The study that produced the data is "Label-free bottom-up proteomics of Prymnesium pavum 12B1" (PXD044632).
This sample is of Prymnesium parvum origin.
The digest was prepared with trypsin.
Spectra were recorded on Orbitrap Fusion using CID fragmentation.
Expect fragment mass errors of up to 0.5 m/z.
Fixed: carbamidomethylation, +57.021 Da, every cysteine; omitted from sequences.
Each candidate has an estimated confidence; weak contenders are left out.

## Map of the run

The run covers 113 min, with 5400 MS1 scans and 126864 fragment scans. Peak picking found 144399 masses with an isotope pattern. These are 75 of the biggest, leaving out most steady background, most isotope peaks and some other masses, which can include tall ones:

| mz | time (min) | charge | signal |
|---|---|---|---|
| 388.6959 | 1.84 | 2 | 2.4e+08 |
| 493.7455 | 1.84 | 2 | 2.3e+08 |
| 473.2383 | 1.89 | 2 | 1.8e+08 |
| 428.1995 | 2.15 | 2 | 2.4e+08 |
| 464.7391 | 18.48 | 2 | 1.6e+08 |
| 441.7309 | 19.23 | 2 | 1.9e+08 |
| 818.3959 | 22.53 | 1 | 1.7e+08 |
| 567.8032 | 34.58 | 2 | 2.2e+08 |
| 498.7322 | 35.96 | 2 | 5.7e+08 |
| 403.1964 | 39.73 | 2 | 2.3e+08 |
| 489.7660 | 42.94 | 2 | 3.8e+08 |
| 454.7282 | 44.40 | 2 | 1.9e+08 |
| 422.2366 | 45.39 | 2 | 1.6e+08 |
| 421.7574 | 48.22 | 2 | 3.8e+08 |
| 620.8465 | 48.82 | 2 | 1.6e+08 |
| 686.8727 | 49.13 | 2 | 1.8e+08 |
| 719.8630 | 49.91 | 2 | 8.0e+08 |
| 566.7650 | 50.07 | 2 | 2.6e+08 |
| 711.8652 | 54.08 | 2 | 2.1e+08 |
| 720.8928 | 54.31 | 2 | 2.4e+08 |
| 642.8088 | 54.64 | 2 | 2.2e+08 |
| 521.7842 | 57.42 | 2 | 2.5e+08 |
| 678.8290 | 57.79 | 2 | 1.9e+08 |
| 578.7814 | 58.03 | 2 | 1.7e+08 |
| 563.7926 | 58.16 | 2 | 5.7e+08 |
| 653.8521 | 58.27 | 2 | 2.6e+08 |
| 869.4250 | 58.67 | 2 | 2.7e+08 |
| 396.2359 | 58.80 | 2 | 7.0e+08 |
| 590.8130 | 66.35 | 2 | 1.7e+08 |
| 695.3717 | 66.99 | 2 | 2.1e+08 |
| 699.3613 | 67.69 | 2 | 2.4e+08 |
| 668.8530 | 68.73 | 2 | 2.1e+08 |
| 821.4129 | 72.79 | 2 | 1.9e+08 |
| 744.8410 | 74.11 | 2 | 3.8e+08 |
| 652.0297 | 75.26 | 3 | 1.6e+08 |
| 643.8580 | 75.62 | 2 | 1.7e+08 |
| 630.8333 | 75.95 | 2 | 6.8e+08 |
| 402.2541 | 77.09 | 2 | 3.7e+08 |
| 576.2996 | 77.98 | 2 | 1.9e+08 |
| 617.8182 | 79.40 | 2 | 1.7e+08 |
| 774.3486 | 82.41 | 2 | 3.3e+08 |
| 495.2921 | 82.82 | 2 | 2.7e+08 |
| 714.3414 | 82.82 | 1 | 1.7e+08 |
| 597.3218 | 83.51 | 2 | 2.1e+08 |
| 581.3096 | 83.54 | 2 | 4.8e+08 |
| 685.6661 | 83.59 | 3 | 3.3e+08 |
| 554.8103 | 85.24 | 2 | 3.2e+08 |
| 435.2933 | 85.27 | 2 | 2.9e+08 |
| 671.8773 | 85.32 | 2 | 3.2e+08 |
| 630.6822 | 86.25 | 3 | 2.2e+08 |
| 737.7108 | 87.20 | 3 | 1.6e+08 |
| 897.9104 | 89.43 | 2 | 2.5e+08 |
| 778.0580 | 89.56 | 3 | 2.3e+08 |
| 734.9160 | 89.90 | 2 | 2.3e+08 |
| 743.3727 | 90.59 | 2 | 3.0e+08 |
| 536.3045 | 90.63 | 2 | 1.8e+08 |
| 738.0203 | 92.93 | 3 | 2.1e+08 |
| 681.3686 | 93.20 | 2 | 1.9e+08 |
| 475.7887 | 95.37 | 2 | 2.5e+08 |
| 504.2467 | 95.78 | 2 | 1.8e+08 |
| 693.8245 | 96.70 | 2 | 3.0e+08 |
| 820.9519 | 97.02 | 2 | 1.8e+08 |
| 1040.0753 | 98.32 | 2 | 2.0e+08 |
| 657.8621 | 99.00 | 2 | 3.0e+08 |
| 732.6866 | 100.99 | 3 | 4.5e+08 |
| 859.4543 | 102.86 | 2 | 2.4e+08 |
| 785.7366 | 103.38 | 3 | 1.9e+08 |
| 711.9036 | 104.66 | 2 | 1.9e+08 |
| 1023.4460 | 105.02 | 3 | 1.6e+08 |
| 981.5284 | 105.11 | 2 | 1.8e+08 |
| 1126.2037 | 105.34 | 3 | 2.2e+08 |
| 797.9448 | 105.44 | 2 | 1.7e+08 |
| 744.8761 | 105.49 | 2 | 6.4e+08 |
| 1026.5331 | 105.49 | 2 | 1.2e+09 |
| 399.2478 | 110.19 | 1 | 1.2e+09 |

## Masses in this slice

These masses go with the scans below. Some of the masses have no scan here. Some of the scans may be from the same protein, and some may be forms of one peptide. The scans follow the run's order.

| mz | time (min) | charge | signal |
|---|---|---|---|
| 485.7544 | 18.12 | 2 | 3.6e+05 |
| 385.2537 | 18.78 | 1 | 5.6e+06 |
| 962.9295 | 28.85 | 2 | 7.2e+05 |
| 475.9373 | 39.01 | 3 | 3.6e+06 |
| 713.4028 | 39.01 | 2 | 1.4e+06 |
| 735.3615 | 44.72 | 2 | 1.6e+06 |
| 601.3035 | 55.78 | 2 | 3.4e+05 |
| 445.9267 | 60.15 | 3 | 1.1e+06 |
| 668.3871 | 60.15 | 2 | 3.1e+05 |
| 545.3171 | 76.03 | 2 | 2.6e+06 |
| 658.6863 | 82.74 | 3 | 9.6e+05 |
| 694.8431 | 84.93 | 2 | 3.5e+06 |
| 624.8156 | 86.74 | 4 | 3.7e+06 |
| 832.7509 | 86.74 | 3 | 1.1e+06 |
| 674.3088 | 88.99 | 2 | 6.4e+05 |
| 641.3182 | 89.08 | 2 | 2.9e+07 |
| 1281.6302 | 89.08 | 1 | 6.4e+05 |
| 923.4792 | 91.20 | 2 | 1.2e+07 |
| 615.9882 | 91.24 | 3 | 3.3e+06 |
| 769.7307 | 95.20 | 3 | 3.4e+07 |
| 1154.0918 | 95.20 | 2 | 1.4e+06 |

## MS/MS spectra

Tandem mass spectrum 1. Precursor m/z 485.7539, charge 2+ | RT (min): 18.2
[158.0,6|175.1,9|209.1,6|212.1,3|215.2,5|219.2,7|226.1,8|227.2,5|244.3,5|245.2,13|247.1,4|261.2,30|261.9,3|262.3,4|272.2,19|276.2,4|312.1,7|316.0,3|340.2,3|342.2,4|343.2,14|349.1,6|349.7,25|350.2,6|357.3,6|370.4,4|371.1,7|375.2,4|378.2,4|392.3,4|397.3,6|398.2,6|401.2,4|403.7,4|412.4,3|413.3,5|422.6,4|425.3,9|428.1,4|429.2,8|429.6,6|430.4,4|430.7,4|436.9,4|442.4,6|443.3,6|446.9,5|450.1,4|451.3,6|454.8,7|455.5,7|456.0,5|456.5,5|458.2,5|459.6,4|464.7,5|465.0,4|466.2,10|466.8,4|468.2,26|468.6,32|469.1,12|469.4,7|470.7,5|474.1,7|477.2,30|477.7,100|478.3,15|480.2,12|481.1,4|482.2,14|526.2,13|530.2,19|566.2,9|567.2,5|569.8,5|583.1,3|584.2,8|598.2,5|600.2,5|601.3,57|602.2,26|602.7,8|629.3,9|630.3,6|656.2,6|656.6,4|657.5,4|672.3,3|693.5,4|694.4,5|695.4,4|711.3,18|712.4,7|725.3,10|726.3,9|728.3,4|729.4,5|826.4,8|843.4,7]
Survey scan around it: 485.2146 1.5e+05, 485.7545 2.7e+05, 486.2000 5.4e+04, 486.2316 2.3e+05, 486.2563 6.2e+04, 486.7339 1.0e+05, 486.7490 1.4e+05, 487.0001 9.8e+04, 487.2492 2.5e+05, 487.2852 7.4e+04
Peak annotations: no assignments
Possible peptides: no reliable match

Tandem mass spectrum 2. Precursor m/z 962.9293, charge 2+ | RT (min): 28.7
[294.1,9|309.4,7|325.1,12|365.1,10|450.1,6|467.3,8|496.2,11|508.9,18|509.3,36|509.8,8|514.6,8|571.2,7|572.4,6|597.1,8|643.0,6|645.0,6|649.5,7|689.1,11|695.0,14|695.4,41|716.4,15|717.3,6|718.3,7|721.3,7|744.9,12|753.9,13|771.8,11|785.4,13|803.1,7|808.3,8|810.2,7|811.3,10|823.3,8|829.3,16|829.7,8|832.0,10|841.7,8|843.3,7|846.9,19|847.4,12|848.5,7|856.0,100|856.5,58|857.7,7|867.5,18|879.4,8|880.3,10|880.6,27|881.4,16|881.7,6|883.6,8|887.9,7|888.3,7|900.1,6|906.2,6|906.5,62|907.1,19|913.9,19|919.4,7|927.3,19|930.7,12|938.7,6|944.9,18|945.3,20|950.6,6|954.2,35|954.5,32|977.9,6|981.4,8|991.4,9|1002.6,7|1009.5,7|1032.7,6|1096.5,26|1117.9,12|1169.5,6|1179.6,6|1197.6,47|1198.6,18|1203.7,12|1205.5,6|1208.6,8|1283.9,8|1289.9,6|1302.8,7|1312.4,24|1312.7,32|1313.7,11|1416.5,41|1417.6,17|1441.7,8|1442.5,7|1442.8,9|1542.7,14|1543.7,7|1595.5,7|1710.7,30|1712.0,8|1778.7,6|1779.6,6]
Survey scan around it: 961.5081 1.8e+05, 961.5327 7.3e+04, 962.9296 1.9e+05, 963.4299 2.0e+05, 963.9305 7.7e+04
Peak annotations: b3-H2O at 294.1 | b4-H2O at 365.1 | y5 at 509.3 | y7 at 695.4 | y14²⁺ at 721.3 | y15²⁺ at 771.8 | b8-H2O at 811.3 | y8 at 823.3 | b8 at 829.3 | y17²⁺ at 856.0 | y9 at 880.6 | a9 at 888.3 | y18²⁺ at 906.5 | parent-H2O²⁺ at 954.2 | y10-H2O at 991.4 | y10 at 1009.5 | y11 at 1096.5 | y12-H2O at 1179.6 | y12 at 1197.6 | y12 isotope at 1198.6 | y13 at 1312.7 | y13 isotope at 1313.7 | b14 at 1416.5 | b14 isotope at 1417.6 | y14 at 1441.7 | y14 isotope at 1442.5 | y15 at 1542.7 | y15 isotope at 1543.7 | y17 at 1710.7 | b18 at 1778.7 | b18 isotope at 1779.6
Possible peptides:
1. [+42.0106]-ATPATEDTSEGKADSSTSK: firm, 99%
Source protein: MPN domain-containing protein (AB1Y20_014962, A0AB34JZB1)

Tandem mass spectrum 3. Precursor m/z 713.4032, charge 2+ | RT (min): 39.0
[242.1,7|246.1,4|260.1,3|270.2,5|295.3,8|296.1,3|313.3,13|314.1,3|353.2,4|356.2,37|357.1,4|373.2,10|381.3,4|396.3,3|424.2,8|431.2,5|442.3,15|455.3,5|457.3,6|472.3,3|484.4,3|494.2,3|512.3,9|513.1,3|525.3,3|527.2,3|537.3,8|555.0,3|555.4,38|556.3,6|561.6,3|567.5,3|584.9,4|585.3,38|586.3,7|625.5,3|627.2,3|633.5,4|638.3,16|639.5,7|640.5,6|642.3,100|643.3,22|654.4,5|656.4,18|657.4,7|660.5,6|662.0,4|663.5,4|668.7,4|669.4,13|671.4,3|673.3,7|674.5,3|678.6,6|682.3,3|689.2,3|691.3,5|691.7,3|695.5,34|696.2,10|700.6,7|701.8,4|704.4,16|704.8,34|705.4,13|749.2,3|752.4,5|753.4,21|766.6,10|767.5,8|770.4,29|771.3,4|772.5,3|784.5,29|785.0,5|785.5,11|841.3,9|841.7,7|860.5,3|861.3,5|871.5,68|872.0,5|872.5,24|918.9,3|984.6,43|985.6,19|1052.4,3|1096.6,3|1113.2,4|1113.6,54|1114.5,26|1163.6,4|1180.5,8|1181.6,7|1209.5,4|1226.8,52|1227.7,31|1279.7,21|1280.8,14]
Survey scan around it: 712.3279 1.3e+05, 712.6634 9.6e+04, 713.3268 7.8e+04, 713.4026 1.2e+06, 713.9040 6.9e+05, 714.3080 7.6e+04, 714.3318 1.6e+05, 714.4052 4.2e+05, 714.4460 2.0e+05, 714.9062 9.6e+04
Peak annotations: y2 at 246.1 | b3-H2O at 295.3 | b3 at 313.3 | y3-H2O at 356.2 | y3-H2O isotope at 357.1 | b4-H2O at 424.2 | b4 at 442.3 | b5-H2O at 537.3 | b5 at 555.4 | b5 isotope at 556.3 | y5 at 585.3 | y5 isotope at 586.3 | y6 at 642.3 | y6 isotope at 643.3 | b6 at 656.4 | b6 isotope at 657.4 | parent-H2O²⁺ at 704.8 | y7-H2O at 752.4 | y7-NH3 at 753.4 | y7 at 770.4 | y7 isotope at 771.3 | b7 at 784.5 | y8 at 871.5 | y9 at 984.6 | y9 isotope at 985.6 | y10-NH3 at 1096.6 | y10 at 1113.6 | y10 isotope at 1114.5 | b11-NH3 at 1163.6 | y11 at 1226.8 | y11 isotope at 1227.7 | b12 at 1279.7 | b12 isotope at 1280.8
Possible peptides:
1. AKIELTQGPNQVK: firm, 99%
Source protein: Uncharacterized protein (AB1Y20_016722, A0AB34IBW7)

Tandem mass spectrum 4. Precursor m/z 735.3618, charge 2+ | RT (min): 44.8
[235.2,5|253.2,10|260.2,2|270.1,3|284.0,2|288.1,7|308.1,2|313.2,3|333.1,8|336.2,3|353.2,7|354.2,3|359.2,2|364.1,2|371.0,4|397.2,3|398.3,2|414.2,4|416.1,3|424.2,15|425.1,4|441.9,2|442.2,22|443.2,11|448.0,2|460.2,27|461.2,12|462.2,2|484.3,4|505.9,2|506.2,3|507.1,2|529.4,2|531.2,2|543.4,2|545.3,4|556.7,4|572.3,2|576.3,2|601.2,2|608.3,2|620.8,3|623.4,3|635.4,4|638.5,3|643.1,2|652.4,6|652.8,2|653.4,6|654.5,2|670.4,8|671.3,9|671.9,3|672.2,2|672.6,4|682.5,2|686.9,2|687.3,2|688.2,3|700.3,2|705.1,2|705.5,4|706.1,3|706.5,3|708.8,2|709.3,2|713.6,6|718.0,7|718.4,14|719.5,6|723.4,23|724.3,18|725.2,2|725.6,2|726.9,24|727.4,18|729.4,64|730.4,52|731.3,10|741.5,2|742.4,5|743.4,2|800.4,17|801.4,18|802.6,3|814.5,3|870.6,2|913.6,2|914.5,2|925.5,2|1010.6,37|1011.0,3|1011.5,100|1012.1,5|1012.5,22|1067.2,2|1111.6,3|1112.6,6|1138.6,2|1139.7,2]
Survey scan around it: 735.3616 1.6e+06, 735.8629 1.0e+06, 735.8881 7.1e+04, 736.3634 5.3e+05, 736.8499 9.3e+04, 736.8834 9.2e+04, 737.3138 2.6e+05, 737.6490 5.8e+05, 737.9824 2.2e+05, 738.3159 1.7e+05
Peak annotations: b3-H2O at 270.1 | b3 at 288.1 | y3 at 333.1 | b4 at 359.2 | b5-H2O at 442.2 | b5 at 460.2 | y5 at 545.3 | b7-H2O at 652.4 | b7 at 670.4 | b8-H2O at 723.4 | y7 at 729.4 | y8 at 800.4 | b10 at 925.5 | y10 at 1010.6 | y11 at 1111.6
Possible peptides:
1. ASEATPLAPSPDTGR: firm, 99%
Source protein: Sugar phosphate transporter domain-containing protein (AB1Y20_009217, A0AB34K3Y6)

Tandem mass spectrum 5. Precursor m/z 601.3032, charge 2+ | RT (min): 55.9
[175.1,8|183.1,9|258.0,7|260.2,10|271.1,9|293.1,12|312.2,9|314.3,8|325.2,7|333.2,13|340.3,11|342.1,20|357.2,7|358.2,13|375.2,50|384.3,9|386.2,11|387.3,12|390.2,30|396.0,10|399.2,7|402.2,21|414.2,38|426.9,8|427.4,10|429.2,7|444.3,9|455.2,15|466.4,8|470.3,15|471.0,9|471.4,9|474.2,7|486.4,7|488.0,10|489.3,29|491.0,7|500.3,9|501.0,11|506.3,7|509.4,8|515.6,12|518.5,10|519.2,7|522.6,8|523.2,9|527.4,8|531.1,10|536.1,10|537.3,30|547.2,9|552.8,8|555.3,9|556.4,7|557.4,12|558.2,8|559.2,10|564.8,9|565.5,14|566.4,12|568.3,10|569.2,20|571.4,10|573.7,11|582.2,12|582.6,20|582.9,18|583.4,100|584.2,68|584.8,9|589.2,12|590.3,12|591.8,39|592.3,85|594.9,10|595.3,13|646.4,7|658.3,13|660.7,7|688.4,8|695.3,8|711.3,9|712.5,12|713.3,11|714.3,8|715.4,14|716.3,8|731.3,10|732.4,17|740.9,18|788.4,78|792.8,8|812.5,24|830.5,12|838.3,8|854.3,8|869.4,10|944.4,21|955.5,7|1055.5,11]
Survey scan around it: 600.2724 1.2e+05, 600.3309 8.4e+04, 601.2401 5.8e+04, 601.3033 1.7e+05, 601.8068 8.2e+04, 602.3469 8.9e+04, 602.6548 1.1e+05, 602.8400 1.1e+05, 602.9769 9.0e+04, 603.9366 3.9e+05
Peak annotations: y3 at 333.2 | a5 at 386.2 | y4 at 390.2 | b5 at 414.2 | y9²⁺ at 444.3 | y5 at 489.3 | y11²⁺ at 537.3 | parent-H2O²⁺ at 592.3 | b8-H2O at 695.3 | y7 at 731.3 | y8 at 788.4 | b9 at 812.5 | b10 at 869.4 | y10 at 944.4 | b12 at 1055.5
Possible peptides:
1. GAEGVGELVGGEK: firm, 99%
Source protein: Tubulin-folding cofactor E (AB1Y20_009778, A0AB34K6W4)

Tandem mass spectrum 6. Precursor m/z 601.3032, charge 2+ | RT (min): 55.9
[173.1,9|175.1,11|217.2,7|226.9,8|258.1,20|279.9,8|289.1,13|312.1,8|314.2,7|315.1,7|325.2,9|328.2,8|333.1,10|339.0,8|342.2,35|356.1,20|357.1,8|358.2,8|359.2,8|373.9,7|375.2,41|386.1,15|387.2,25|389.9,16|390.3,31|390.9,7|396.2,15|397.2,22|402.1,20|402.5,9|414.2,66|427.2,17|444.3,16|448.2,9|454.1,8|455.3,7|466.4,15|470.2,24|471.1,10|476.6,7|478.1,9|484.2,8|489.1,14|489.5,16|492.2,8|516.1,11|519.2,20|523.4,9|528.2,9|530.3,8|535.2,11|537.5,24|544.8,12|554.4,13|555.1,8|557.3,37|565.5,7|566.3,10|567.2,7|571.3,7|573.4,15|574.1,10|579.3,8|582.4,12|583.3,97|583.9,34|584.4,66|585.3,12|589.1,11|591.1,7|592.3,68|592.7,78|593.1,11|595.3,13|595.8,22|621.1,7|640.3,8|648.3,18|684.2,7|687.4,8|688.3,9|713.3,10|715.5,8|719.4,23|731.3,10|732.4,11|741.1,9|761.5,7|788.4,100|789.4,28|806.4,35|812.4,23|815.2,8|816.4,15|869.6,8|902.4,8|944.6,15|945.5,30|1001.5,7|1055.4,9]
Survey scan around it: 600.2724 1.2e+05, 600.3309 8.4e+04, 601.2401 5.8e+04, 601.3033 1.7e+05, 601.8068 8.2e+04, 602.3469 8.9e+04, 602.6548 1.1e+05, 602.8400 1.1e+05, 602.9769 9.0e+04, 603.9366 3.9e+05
The same precursor as scan 5 and at about the same time. Shared peaks include that scan's b12, y3, y4, y7, y8, y9²⁺, y10 and y11²⁺.
Peak annotations: b3 at 258.1 | y3 at 333.1 | y4 at 390.3 | b5-H2O at 396.2 | b5 at 414.2 | y9²⁺ at 444.3 | y11²⁺ at 537.5 | parent-H2O²⁺ at 592.7 | b8 at 713.3 | y7 at 731.3 | y8 at 788.4 | y8 isotope at 789.4 | b9 at 812.4 | y10 at 944.6 | b12 at 1055.4
Possible peptides:
1. GAEGVGELVGGEK: firm, 99%
Source protein: Tubulin-folding cofactor E (AB1Y20_009778, A0AB34K6W4)

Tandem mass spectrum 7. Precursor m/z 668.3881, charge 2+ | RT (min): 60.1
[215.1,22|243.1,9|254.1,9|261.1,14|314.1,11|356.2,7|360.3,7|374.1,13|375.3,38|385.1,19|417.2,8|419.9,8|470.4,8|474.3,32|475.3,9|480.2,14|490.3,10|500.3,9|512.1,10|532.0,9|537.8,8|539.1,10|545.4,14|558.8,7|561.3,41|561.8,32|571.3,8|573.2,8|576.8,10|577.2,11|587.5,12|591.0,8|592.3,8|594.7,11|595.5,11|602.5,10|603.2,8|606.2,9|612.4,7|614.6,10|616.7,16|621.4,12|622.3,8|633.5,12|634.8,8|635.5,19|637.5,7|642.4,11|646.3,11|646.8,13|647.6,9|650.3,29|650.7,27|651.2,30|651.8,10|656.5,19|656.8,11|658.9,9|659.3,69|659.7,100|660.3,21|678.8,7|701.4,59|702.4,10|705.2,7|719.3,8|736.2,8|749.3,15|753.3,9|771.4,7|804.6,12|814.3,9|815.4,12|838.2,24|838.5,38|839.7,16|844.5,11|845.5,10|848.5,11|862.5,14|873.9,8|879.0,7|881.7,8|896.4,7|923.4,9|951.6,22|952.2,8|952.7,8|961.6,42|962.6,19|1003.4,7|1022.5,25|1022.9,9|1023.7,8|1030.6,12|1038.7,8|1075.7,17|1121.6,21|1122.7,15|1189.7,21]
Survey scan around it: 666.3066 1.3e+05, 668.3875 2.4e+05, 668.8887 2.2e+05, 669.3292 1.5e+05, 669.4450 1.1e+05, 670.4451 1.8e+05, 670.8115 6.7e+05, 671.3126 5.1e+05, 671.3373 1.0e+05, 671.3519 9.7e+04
Peak annotations: b2 at 215.1 | y2-H2O at 243.1 | y2 at 261.1 | b3 at 314.1 | y3 at 375.3 | b4 at 385.1 | y7²⁺ at 419.9 | a5 at 470.4 | y4 at 474.3 | y4 isotope at 475.3 | b5-H2O at 480.2 | y10²⁺ at 561.3 | y5 at 587.5 | b6 at 635.5 | parent-H2O²⁺ at 659.7 | y6 at 701.4 | y6 isotope at 702.4 | b7 at 749.3 | y7 at 838.5 | y7 isotope at 839.7 | b8-H2O at 844.5 | b8 at 862.5 | y8 at 951.6 | b9 at 961.6 | b9 isotope at 962.6 | y9 at 1022.5 | b10 at 1075.7 | y10 at 1121.6 | y10 isotope at 1122.7 | b11 at 1189.7
Possible peptides:
1. TIVALHNLVNNK: firm, 99%
Source protein: MPN domain-containing protein (AB1Y20_014962, A0AB34JZB1)

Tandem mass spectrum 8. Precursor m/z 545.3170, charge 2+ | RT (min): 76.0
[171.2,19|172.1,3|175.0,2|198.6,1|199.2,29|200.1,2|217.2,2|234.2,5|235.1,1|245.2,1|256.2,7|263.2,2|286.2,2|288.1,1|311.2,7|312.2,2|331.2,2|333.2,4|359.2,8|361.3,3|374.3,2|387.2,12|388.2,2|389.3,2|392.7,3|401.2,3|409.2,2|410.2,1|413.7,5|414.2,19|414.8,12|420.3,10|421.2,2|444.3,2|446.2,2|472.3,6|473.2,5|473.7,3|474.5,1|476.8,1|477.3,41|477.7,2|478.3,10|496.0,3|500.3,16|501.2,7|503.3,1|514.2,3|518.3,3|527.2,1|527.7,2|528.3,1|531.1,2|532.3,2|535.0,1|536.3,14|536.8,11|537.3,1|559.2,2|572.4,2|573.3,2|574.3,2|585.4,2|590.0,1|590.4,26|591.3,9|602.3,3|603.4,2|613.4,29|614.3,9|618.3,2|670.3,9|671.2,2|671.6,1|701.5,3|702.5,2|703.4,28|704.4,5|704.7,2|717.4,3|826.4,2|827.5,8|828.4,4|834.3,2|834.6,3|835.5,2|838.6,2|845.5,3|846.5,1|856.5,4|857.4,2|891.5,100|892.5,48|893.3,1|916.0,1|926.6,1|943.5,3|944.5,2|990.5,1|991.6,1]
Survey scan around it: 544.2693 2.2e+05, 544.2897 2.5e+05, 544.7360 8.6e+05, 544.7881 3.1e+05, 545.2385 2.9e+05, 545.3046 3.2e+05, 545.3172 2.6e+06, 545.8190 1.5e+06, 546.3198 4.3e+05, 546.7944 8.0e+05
Peak annotations: a2 at 171.2 | b2 at 199.2 | y2-NH3 at 217.2 | y2 at 234.2 | b3 at 256.2 | y3 at 333.2 | a4 at 359.2 | b4 at 387.2 | b4 isotope at 388.2 | y4 at 420.3 | y4 isotope at 421.2 | y9²⁺ at 446.2 | y5 at 477.3 | b5 at 500.3 | b5 isotope at 501.2 | parent-H2O²⁺ at 536.3 | y6-H2O at 572.4 | y6 at 590.4 | y6 isotope at 591.3 | b6 at 613.4 | b6 isotope at 614.3 | b7 at 670.3 | b7 isotope at 671.2 | y7 at 703.4 | y7 isotope at 704.4 | y8 at 834.6 | y8 isotope at 835.5 | b9-H2O at 838.6 | b9 at 856.5 | b9 isotope at 857.4 | y9 at 891.5 | y9 isotope at 892.5 | b10 at 943.5 | b10 isotope at 944.5
Possible peptides:
1. VVGMLLGSVSK: firm, 99%
Source protein: MPN domain-containing protein (AB1Y20_014962, A0AB34JZB1)

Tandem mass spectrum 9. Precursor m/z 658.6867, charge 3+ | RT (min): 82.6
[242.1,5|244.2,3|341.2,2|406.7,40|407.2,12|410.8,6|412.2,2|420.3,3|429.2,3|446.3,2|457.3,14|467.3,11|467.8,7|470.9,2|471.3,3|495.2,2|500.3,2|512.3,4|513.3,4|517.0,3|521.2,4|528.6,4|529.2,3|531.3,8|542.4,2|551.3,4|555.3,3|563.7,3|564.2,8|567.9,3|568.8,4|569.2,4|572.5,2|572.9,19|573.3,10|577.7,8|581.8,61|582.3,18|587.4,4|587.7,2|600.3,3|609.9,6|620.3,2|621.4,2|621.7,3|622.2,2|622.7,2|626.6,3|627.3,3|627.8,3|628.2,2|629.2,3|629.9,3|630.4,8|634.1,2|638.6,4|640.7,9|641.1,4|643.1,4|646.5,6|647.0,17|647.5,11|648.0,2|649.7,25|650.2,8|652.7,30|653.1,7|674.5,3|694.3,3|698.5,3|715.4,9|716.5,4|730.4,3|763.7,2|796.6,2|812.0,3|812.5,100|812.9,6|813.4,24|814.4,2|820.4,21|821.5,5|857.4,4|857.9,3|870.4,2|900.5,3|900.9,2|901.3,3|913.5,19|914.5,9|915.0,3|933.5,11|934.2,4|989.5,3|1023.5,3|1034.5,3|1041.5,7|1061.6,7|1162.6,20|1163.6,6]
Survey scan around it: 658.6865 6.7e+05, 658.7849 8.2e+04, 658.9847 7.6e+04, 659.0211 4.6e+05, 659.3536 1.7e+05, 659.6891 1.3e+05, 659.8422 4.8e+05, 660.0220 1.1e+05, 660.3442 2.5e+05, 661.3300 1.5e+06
Peak annotations: y8²⁺ at 406.7 | y9²⁺ at 457.3 | b8²⁺ at 467.3 | b9²⁺ at 531.3 | b10-H2O²⁺ at 572.9 | y11²⁺ at 577.7 | b10²⁺ at 581.8 | y5 at 587.4 | b11²⁺ at 630.4 | parent-H2O³⁺ at 652.7 | y7 at 715.4 | y7 isotope at 716.5 | y8 at 812.5 | b7 at 820.4 | b7 isotope at 821.5 | b17²⁺ at 900.5 | y9 at 913.5 | y9 isotope at 914.5 | b8 at 933.5 | y10 at 1041.5 | b9 at 1061.6 | b10 at 1162.6 | b10 isotope at 1163.6
Possible peptides:
1. KNPFYAVIQTPGANNAIR: firm, 99%
Source protein: Uncharacterized protein (AB1Y20_016722, A0AB34IBW7)

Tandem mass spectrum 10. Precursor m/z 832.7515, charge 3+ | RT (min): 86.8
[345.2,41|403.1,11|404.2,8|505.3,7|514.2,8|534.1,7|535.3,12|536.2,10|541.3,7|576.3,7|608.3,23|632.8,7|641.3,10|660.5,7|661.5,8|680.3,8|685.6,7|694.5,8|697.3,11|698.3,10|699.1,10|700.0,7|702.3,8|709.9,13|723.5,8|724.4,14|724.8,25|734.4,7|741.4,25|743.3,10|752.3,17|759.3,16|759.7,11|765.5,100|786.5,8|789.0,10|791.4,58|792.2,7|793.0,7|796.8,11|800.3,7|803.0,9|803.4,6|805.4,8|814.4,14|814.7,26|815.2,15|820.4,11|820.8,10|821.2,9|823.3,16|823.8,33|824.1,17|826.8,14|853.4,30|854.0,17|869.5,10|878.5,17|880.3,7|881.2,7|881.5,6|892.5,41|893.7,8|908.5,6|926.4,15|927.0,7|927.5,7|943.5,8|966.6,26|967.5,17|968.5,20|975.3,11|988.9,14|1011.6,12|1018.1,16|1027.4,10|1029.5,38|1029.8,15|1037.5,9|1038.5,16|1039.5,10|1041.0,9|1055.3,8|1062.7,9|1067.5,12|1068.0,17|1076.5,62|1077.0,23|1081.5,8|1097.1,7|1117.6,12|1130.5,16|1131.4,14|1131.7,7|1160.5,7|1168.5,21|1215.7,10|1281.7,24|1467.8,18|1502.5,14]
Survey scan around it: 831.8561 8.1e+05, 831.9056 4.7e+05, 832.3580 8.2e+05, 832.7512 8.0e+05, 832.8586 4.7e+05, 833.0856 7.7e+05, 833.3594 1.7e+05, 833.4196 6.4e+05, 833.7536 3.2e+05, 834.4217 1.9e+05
Peak annotations: y3 at 345.2 | b6-H2O or y10²⁺ at 608.3 | b12²⁺ at 641.3 | y6 or y18³⁺ at 694.5 | b7-NH3 at 724.4 | b13²⁺ at 734.4 | b7 at 741.4 | y20³⁺ at 765.5 | y7 at 791.4 | b14²⁺ at 803.0 | parent-H2O³⁺ at 826.8 | b15²⁺ at 853.4 | y15²⁺ at 878.5 | y8 at 892.5 | y8 isotope at 893.7 | b9-H2O at 908.5 | b9 at 926.4 | y16-H2O²⁺ at 927.0 | b18-H2O²⁺ at 1018.1 | y9 at 1029.5 | y18²⁺ at 1041.0 | b19²⁺ at 1076.5 | b11 at 1168.5 | y10 at 1215.7 | b12 at 1281.7 | b13 at 1467.8
Possible peptides:
1. SDGRPIDANIELWHTPSYVPTK: firm, 99%
Source protein: Uncharacterized protein (AB1Y20_016722, A0AB34IBW7)

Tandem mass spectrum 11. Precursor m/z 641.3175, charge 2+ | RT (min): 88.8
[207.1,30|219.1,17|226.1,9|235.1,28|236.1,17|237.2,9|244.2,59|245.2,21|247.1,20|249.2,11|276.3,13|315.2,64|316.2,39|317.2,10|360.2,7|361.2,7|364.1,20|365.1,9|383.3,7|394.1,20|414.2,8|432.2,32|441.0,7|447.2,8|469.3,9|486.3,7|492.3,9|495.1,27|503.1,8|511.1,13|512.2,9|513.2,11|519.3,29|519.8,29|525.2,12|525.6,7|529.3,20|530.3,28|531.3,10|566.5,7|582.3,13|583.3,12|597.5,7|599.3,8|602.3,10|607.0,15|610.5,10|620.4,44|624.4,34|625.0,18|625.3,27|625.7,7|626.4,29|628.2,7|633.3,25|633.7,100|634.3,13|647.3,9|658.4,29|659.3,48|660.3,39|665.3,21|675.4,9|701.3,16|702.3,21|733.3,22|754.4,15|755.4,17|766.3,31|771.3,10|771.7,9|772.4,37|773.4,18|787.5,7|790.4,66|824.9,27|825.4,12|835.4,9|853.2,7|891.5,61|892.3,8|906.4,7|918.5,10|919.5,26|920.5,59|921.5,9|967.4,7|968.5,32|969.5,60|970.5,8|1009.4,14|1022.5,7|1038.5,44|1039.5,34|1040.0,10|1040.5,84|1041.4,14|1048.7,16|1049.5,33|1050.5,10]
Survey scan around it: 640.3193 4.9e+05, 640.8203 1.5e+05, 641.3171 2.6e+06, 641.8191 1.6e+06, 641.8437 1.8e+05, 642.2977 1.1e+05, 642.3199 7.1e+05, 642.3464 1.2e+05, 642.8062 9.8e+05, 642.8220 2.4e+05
Peak annotations: a2 at 207.1 | b2 at 235.1 | y2 at 244.2 | y3 at 315.2 | b3 at 364.1 | y4 at 414.2 | y5 at 529.3 | b5 at 624.4 | y6 at 658.4 | y7-NH3 at 754.4 | y7 at 771.3 | y8 at 918.5 | b8 at 967.4 | b9 at 1038.5 | b9 isotope at 1039.5
Possible peptides:
1. AYEFLEDVAPK: firm, 99%
Source protein: Uncharacterized protein (AB1Y20_016722, A0AB34IBW7)

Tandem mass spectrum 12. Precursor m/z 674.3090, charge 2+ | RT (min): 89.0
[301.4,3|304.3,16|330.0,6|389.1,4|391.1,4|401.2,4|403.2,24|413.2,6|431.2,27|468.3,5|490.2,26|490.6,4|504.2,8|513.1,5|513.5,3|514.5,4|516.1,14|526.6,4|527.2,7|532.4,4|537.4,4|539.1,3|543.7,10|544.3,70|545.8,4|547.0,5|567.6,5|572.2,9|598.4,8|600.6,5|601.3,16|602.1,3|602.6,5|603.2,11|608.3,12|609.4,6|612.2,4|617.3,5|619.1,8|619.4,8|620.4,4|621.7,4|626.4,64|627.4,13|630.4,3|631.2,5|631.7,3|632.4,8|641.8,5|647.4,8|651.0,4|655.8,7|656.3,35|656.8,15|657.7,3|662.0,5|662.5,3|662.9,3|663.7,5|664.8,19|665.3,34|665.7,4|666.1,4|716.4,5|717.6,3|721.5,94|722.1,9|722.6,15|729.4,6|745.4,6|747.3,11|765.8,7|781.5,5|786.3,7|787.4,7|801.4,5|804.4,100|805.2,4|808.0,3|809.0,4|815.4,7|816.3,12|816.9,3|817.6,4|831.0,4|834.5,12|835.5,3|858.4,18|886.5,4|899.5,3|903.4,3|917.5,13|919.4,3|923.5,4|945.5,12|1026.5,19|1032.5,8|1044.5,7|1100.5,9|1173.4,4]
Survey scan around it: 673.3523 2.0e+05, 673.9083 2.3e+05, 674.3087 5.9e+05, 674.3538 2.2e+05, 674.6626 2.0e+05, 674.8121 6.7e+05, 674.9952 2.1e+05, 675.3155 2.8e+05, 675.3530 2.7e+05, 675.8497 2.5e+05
Peak annotations: y2 at 304.3 | y3 or a3 at 403.2 | b3-H2O at 413.2 | b3 at 431.2 | y4 at 490.2 | b4 at 544.3 | b5 at 601.3 | b5 isotope at 602.1 | y5 at 619.4 | y5 isotope at 620.4 | parent-H2O²⁺ at 665.3 | y6 at 747.3 | y7-H2O at 786.3 | y7-NH3 at 787.4 | y7 at 804.4 | y7 isotope at 805.2 | b7 at 858.4 | y8-H2O at 899.5 | y8 at 917.5 | b8 at 945.5 | b9-H2O at 1026.5 | y9 at 1032.5 | b9 at 1044.5
Possible peptides:
1. [+27.9949]-TWDIGQESVER: good, 90%
Source protein: Uncharacterized protein (AB1Y20_016722, A0AB34IBW7)

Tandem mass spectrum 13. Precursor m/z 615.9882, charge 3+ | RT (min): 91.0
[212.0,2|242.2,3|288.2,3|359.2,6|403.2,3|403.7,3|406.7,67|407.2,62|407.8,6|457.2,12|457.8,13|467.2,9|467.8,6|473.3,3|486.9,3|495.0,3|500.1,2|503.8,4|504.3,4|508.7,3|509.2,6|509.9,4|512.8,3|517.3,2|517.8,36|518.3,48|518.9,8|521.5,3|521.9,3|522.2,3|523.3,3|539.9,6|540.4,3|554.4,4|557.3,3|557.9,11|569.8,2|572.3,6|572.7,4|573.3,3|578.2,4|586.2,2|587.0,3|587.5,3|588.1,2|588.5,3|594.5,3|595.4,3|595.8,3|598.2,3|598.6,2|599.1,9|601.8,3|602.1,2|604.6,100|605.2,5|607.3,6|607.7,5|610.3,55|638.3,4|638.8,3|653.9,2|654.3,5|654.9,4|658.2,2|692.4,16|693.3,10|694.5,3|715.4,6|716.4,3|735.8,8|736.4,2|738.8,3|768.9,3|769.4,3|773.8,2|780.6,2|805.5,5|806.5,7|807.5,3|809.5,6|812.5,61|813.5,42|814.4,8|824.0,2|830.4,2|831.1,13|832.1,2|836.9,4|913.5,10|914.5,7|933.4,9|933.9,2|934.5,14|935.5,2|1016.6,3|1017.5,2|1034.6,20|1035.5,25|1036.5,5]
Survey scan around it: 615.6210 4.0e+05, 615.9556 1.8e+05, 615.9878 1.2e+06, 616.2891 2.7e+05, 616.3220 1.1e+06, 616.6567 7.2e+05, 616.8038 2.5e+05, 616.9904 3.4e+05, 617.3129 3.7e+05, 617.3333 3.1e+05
Compared with scan 9, this peptide measures about 128.10 Da lighter. The peaks in common include that scan's y7, y8, y8²⁺, y9 and y9²⁺. Shifted by that mass, divided by the ion's charge: scan 9's b7 to 692.4 (b6 here), b8 to 805.5 (b7 here), b9 to 933.4 (b8 here), b9²⁺ to 467.2 (b8²⁺ here), b10 to 1034.6 (b9 here).
Peak annotations: y2 at 288.2 | y8²⁺ at 406.7 | y9²⁺ at 457.2 | b8²⁺ at 467.2 | y4 at 473.3 | b4-H2O at 504.3 | b9²⁺ at 517.8 | b4 at 522.2 | parent-H2O³⁺ at 610.3 | b6 at 692.4 | y7 at 715.4 | y7 isotope at 716.4 | b7 at 805.5 | y8 at 812.5 | y9 at 913.5 | y9 isotope at 914.5 | b8 at 933.4 | b9 at 1034.6
Possible peptides:
1. NPFYAVIQTPGANNAIR: firm, 99%
Source protein: Uncharacterized protein (AB1Y20_016722, A0AB34IBW7)

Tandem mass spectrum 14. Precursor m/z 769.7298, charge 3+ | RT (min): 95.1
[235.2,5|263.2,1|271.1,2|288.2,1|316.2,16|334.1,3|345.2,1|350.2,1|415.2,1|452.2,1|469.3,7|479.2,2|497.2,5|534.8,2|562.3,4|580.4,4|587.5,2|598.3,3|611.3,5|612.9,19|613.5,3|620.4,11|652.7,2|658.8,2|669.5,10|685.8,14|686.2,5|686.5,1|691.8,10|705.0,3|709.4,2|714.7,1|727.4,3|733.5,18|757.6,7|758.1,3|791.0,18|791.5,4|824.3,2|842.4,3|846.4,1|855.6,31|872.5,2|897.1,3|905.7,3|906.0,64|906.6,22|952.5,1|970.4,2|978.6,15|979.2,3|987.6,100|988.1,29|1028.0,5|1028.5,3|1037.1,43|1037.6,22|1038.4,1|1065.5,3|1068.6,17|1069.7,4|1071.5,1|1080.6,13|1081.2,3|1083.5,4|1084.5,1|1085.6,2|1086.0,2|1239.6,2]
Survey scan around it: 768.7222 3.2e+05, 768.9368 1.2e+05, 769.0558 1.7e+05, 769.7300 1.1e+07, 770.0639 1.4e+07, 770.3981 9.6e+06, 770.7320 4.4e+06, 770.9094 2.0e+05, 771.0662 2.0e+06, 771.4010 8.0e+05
Peak annotations: b2 at 235.2 | b3-H2O at 316.2 | b3 at 334.1 | a4 at 469.3 | b4 at 497.2 | y10²⁺ at 534.8 | b5-H2O at 580.4 | b5 at 598.3 | y11²⁺ at 612.9 | b11²⁺ at 620.4 | y19³⁺ at 691.8 | y13²⁺ at 705.0 | b6 at 727.4 | y14²⁺ at 733.5 | y7 at 757.6 | y15²⁺ at 791.0 | b7-H2O at 824.3 | b7 at 842.4 | y16²⁺ at 855.6 | y8 at 872.5 | y17-H2O²⁺ at 897.1 | y17²⁺ at 906.0 | b9 at 970.4 | y18-H2O²⁺ at 978.6 | y18²⁺ at 987.6 | y19²⁺ at 1037.1 | b10-H2O at 1065.5 | y10 at 1068.6 | y10 isotope at 1069.7 | y20²⁺ at 1080.6 | b10 at 1083.5 | b10 isotope at 1084.5 | b11 at 1239.6
Possible peptides:
1. FSVYTEDGAIRPVDAVLETPK: firm, 99%
Source protein: Uncharacterized protein (AB1Y20_016722, A0AB34IBW7)

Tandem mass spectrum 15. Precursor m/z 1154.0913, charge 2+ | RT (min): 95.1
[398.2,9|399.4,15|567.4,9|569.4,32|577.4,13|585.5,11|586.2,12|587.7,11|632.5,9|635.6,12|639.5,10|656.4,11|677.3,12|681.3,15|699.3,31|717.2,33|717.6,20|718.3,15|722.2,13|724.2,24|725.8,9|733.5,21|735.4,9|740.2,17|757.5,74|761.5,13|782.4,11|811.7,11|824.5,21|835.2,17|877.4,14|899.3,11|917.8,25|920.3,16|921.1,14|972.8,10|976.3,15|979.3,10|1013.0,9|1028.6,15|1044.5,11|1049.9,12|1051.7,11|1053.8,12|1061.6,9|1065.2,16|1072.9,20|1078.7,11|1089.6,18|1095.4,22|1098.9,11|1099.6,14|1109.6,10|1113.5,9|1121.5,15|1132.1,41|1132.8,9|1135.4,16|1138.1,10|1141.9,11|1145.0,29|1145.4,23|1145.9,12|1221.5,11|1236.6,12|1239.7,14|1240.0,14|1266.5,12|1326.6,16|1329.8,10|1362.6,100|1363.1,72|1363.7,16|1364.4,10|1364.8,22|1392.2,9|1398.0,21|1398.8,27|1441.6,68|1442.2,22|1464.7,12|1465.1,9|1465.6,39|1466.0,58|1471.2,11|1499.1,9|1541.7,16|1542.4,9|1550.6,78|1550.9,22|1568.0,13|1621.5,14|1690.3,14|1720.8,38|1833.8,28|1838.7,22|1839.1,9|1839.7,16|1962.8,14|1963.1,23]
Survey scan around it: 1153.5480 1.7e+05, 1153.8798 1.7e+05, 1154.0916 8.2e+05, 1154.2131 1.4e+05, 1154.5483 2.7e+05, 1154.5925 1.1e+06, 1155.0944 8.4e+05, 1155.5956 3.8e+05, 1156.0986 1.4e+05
Same neutral mass as scan 14, in a different charge state and at about the same time. Shared peaks include scan 14's b11, y7 and y14²⁺.
Peak annotations: y5-H2O at 569.4 | a6 at 699.3 | y14²⁺ at 733.5 | y7 at 757.5 | b7-H2O at 824.5 | b8 at 899.3 | parent-H2O²⁺ at 1145.0 | b11 at 1239.7 | y14 at 1466.0 | b14 at 1550.6 | b16 at 1720.8 | b17 at 1833.8 | b18 at 1963.1
Possible peptides:
1. FSVYTEDGAIRPVDAVLETPK: good, 90%
Source protein: Uncharacterized protein (AB1Y20_016722, A0AB34IBW7)

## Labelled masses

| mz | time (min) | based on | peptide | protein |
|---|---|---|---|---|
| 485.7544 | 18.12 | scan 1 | unassigned | - |
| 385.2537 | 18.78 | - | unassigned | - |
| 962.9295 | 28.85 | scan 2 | [+42.0106]-ATPATEDTSEGKADSSTSK | MPN domain-containing protein (A0AB34JZB1) |
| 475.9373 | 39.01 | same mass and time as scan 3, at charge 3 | AKIELTQGPNQVK | Uncharacterized protein (A0AB34IBW7) |
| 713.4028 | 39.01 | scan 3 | AKIELTQGPNQVK | Uncharacterized protein (A0AB34IBW7) |
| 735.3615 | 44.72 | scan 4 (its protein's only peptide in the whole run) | ASEATPLAPSPDTGR | Sugar phosphate transporter domain-containing protein (A0AB34K3Y6) (rests on one peptide) |
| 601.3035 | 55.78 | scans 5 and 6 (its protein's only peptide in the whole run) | GAEGVGELVGGEK | Tubulin-folding cofactor E (A0AB34K6W4) (rests on one peptide) |
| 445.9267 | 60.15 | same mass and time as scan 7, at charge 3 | TIVALHNLVNNK | MPN domain-containing protein (A0AB34JZB1) |
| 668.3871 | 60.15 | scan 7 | TIVALHNLVNNK | MPN domain-containing protein (A0AB34JZB1) |
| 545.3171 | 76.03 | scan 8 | VVGMLLGSVSK | MPN domain-containing protein (A0AB34JZB1) |
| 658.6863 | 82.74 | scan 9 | KNPFYAVIQTPGANNAIR | Uncharacterized protein (A0AB34IBW7) |
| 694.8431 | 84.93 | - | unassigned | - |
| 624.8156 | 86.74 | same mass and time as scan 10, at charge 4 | SDGRPIDANIELWHTPSYVPTK | Uncharacterized protein (A0AB34IBW7) |
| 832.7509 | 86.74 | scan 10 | SDGRPIDANIELWHTPSYVPTK | Uncharacterized protein (A0AB34IBW7) |
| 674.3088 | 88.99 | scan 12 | [+27.9949]-TWDIGQESVER | Uncharacterized protein (A0AB34IBW7) |
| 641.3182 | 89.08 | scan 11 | AYEFLEDVAPK | Uncharacterized protein (A0AB34IBW7) |
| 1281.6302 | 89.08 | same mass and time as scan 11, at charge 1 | AYEFLEDVAPK | Uncharacterized protein (A0AB34IBW7) |
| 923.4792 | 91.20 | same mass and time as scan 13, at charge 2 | NPFYAVIQTPGANNAIR | Uncharacterized protein (A0AB34IBW7) |
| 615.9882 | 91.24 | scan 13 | NPFYAVIQTPGANNAIR | Uncharacterized protein (A0AB34IBW7) |
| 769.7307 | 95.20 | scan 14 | FSVYTEDGAIRPVDAVLETPK | Uncharacterized protein (A0AB34IBW7) |
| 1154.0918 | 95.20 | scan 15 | FSVYTEDGAIRPVDAVLETPK | Uncharacterized protein (A0AB34IBW7) |

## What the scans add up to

- Scans 2, 7 and 8: 3 peptides of MPN domain-containing protein (AB1Y20_014962, A0AB34JZB1). These scans cover residues 23-41, 73-83 and 305-316 of its 357 residues.
- Scans 3, 9, 10, 11, 12, 13, 14 and 15: 7 peptides of Uncharacterized protein (AB1Y20_016722, A0AB34IBW7). These scans cover residues 61-71, 78-120, 149-159, 191-203 and 215-232 of its 268 residues.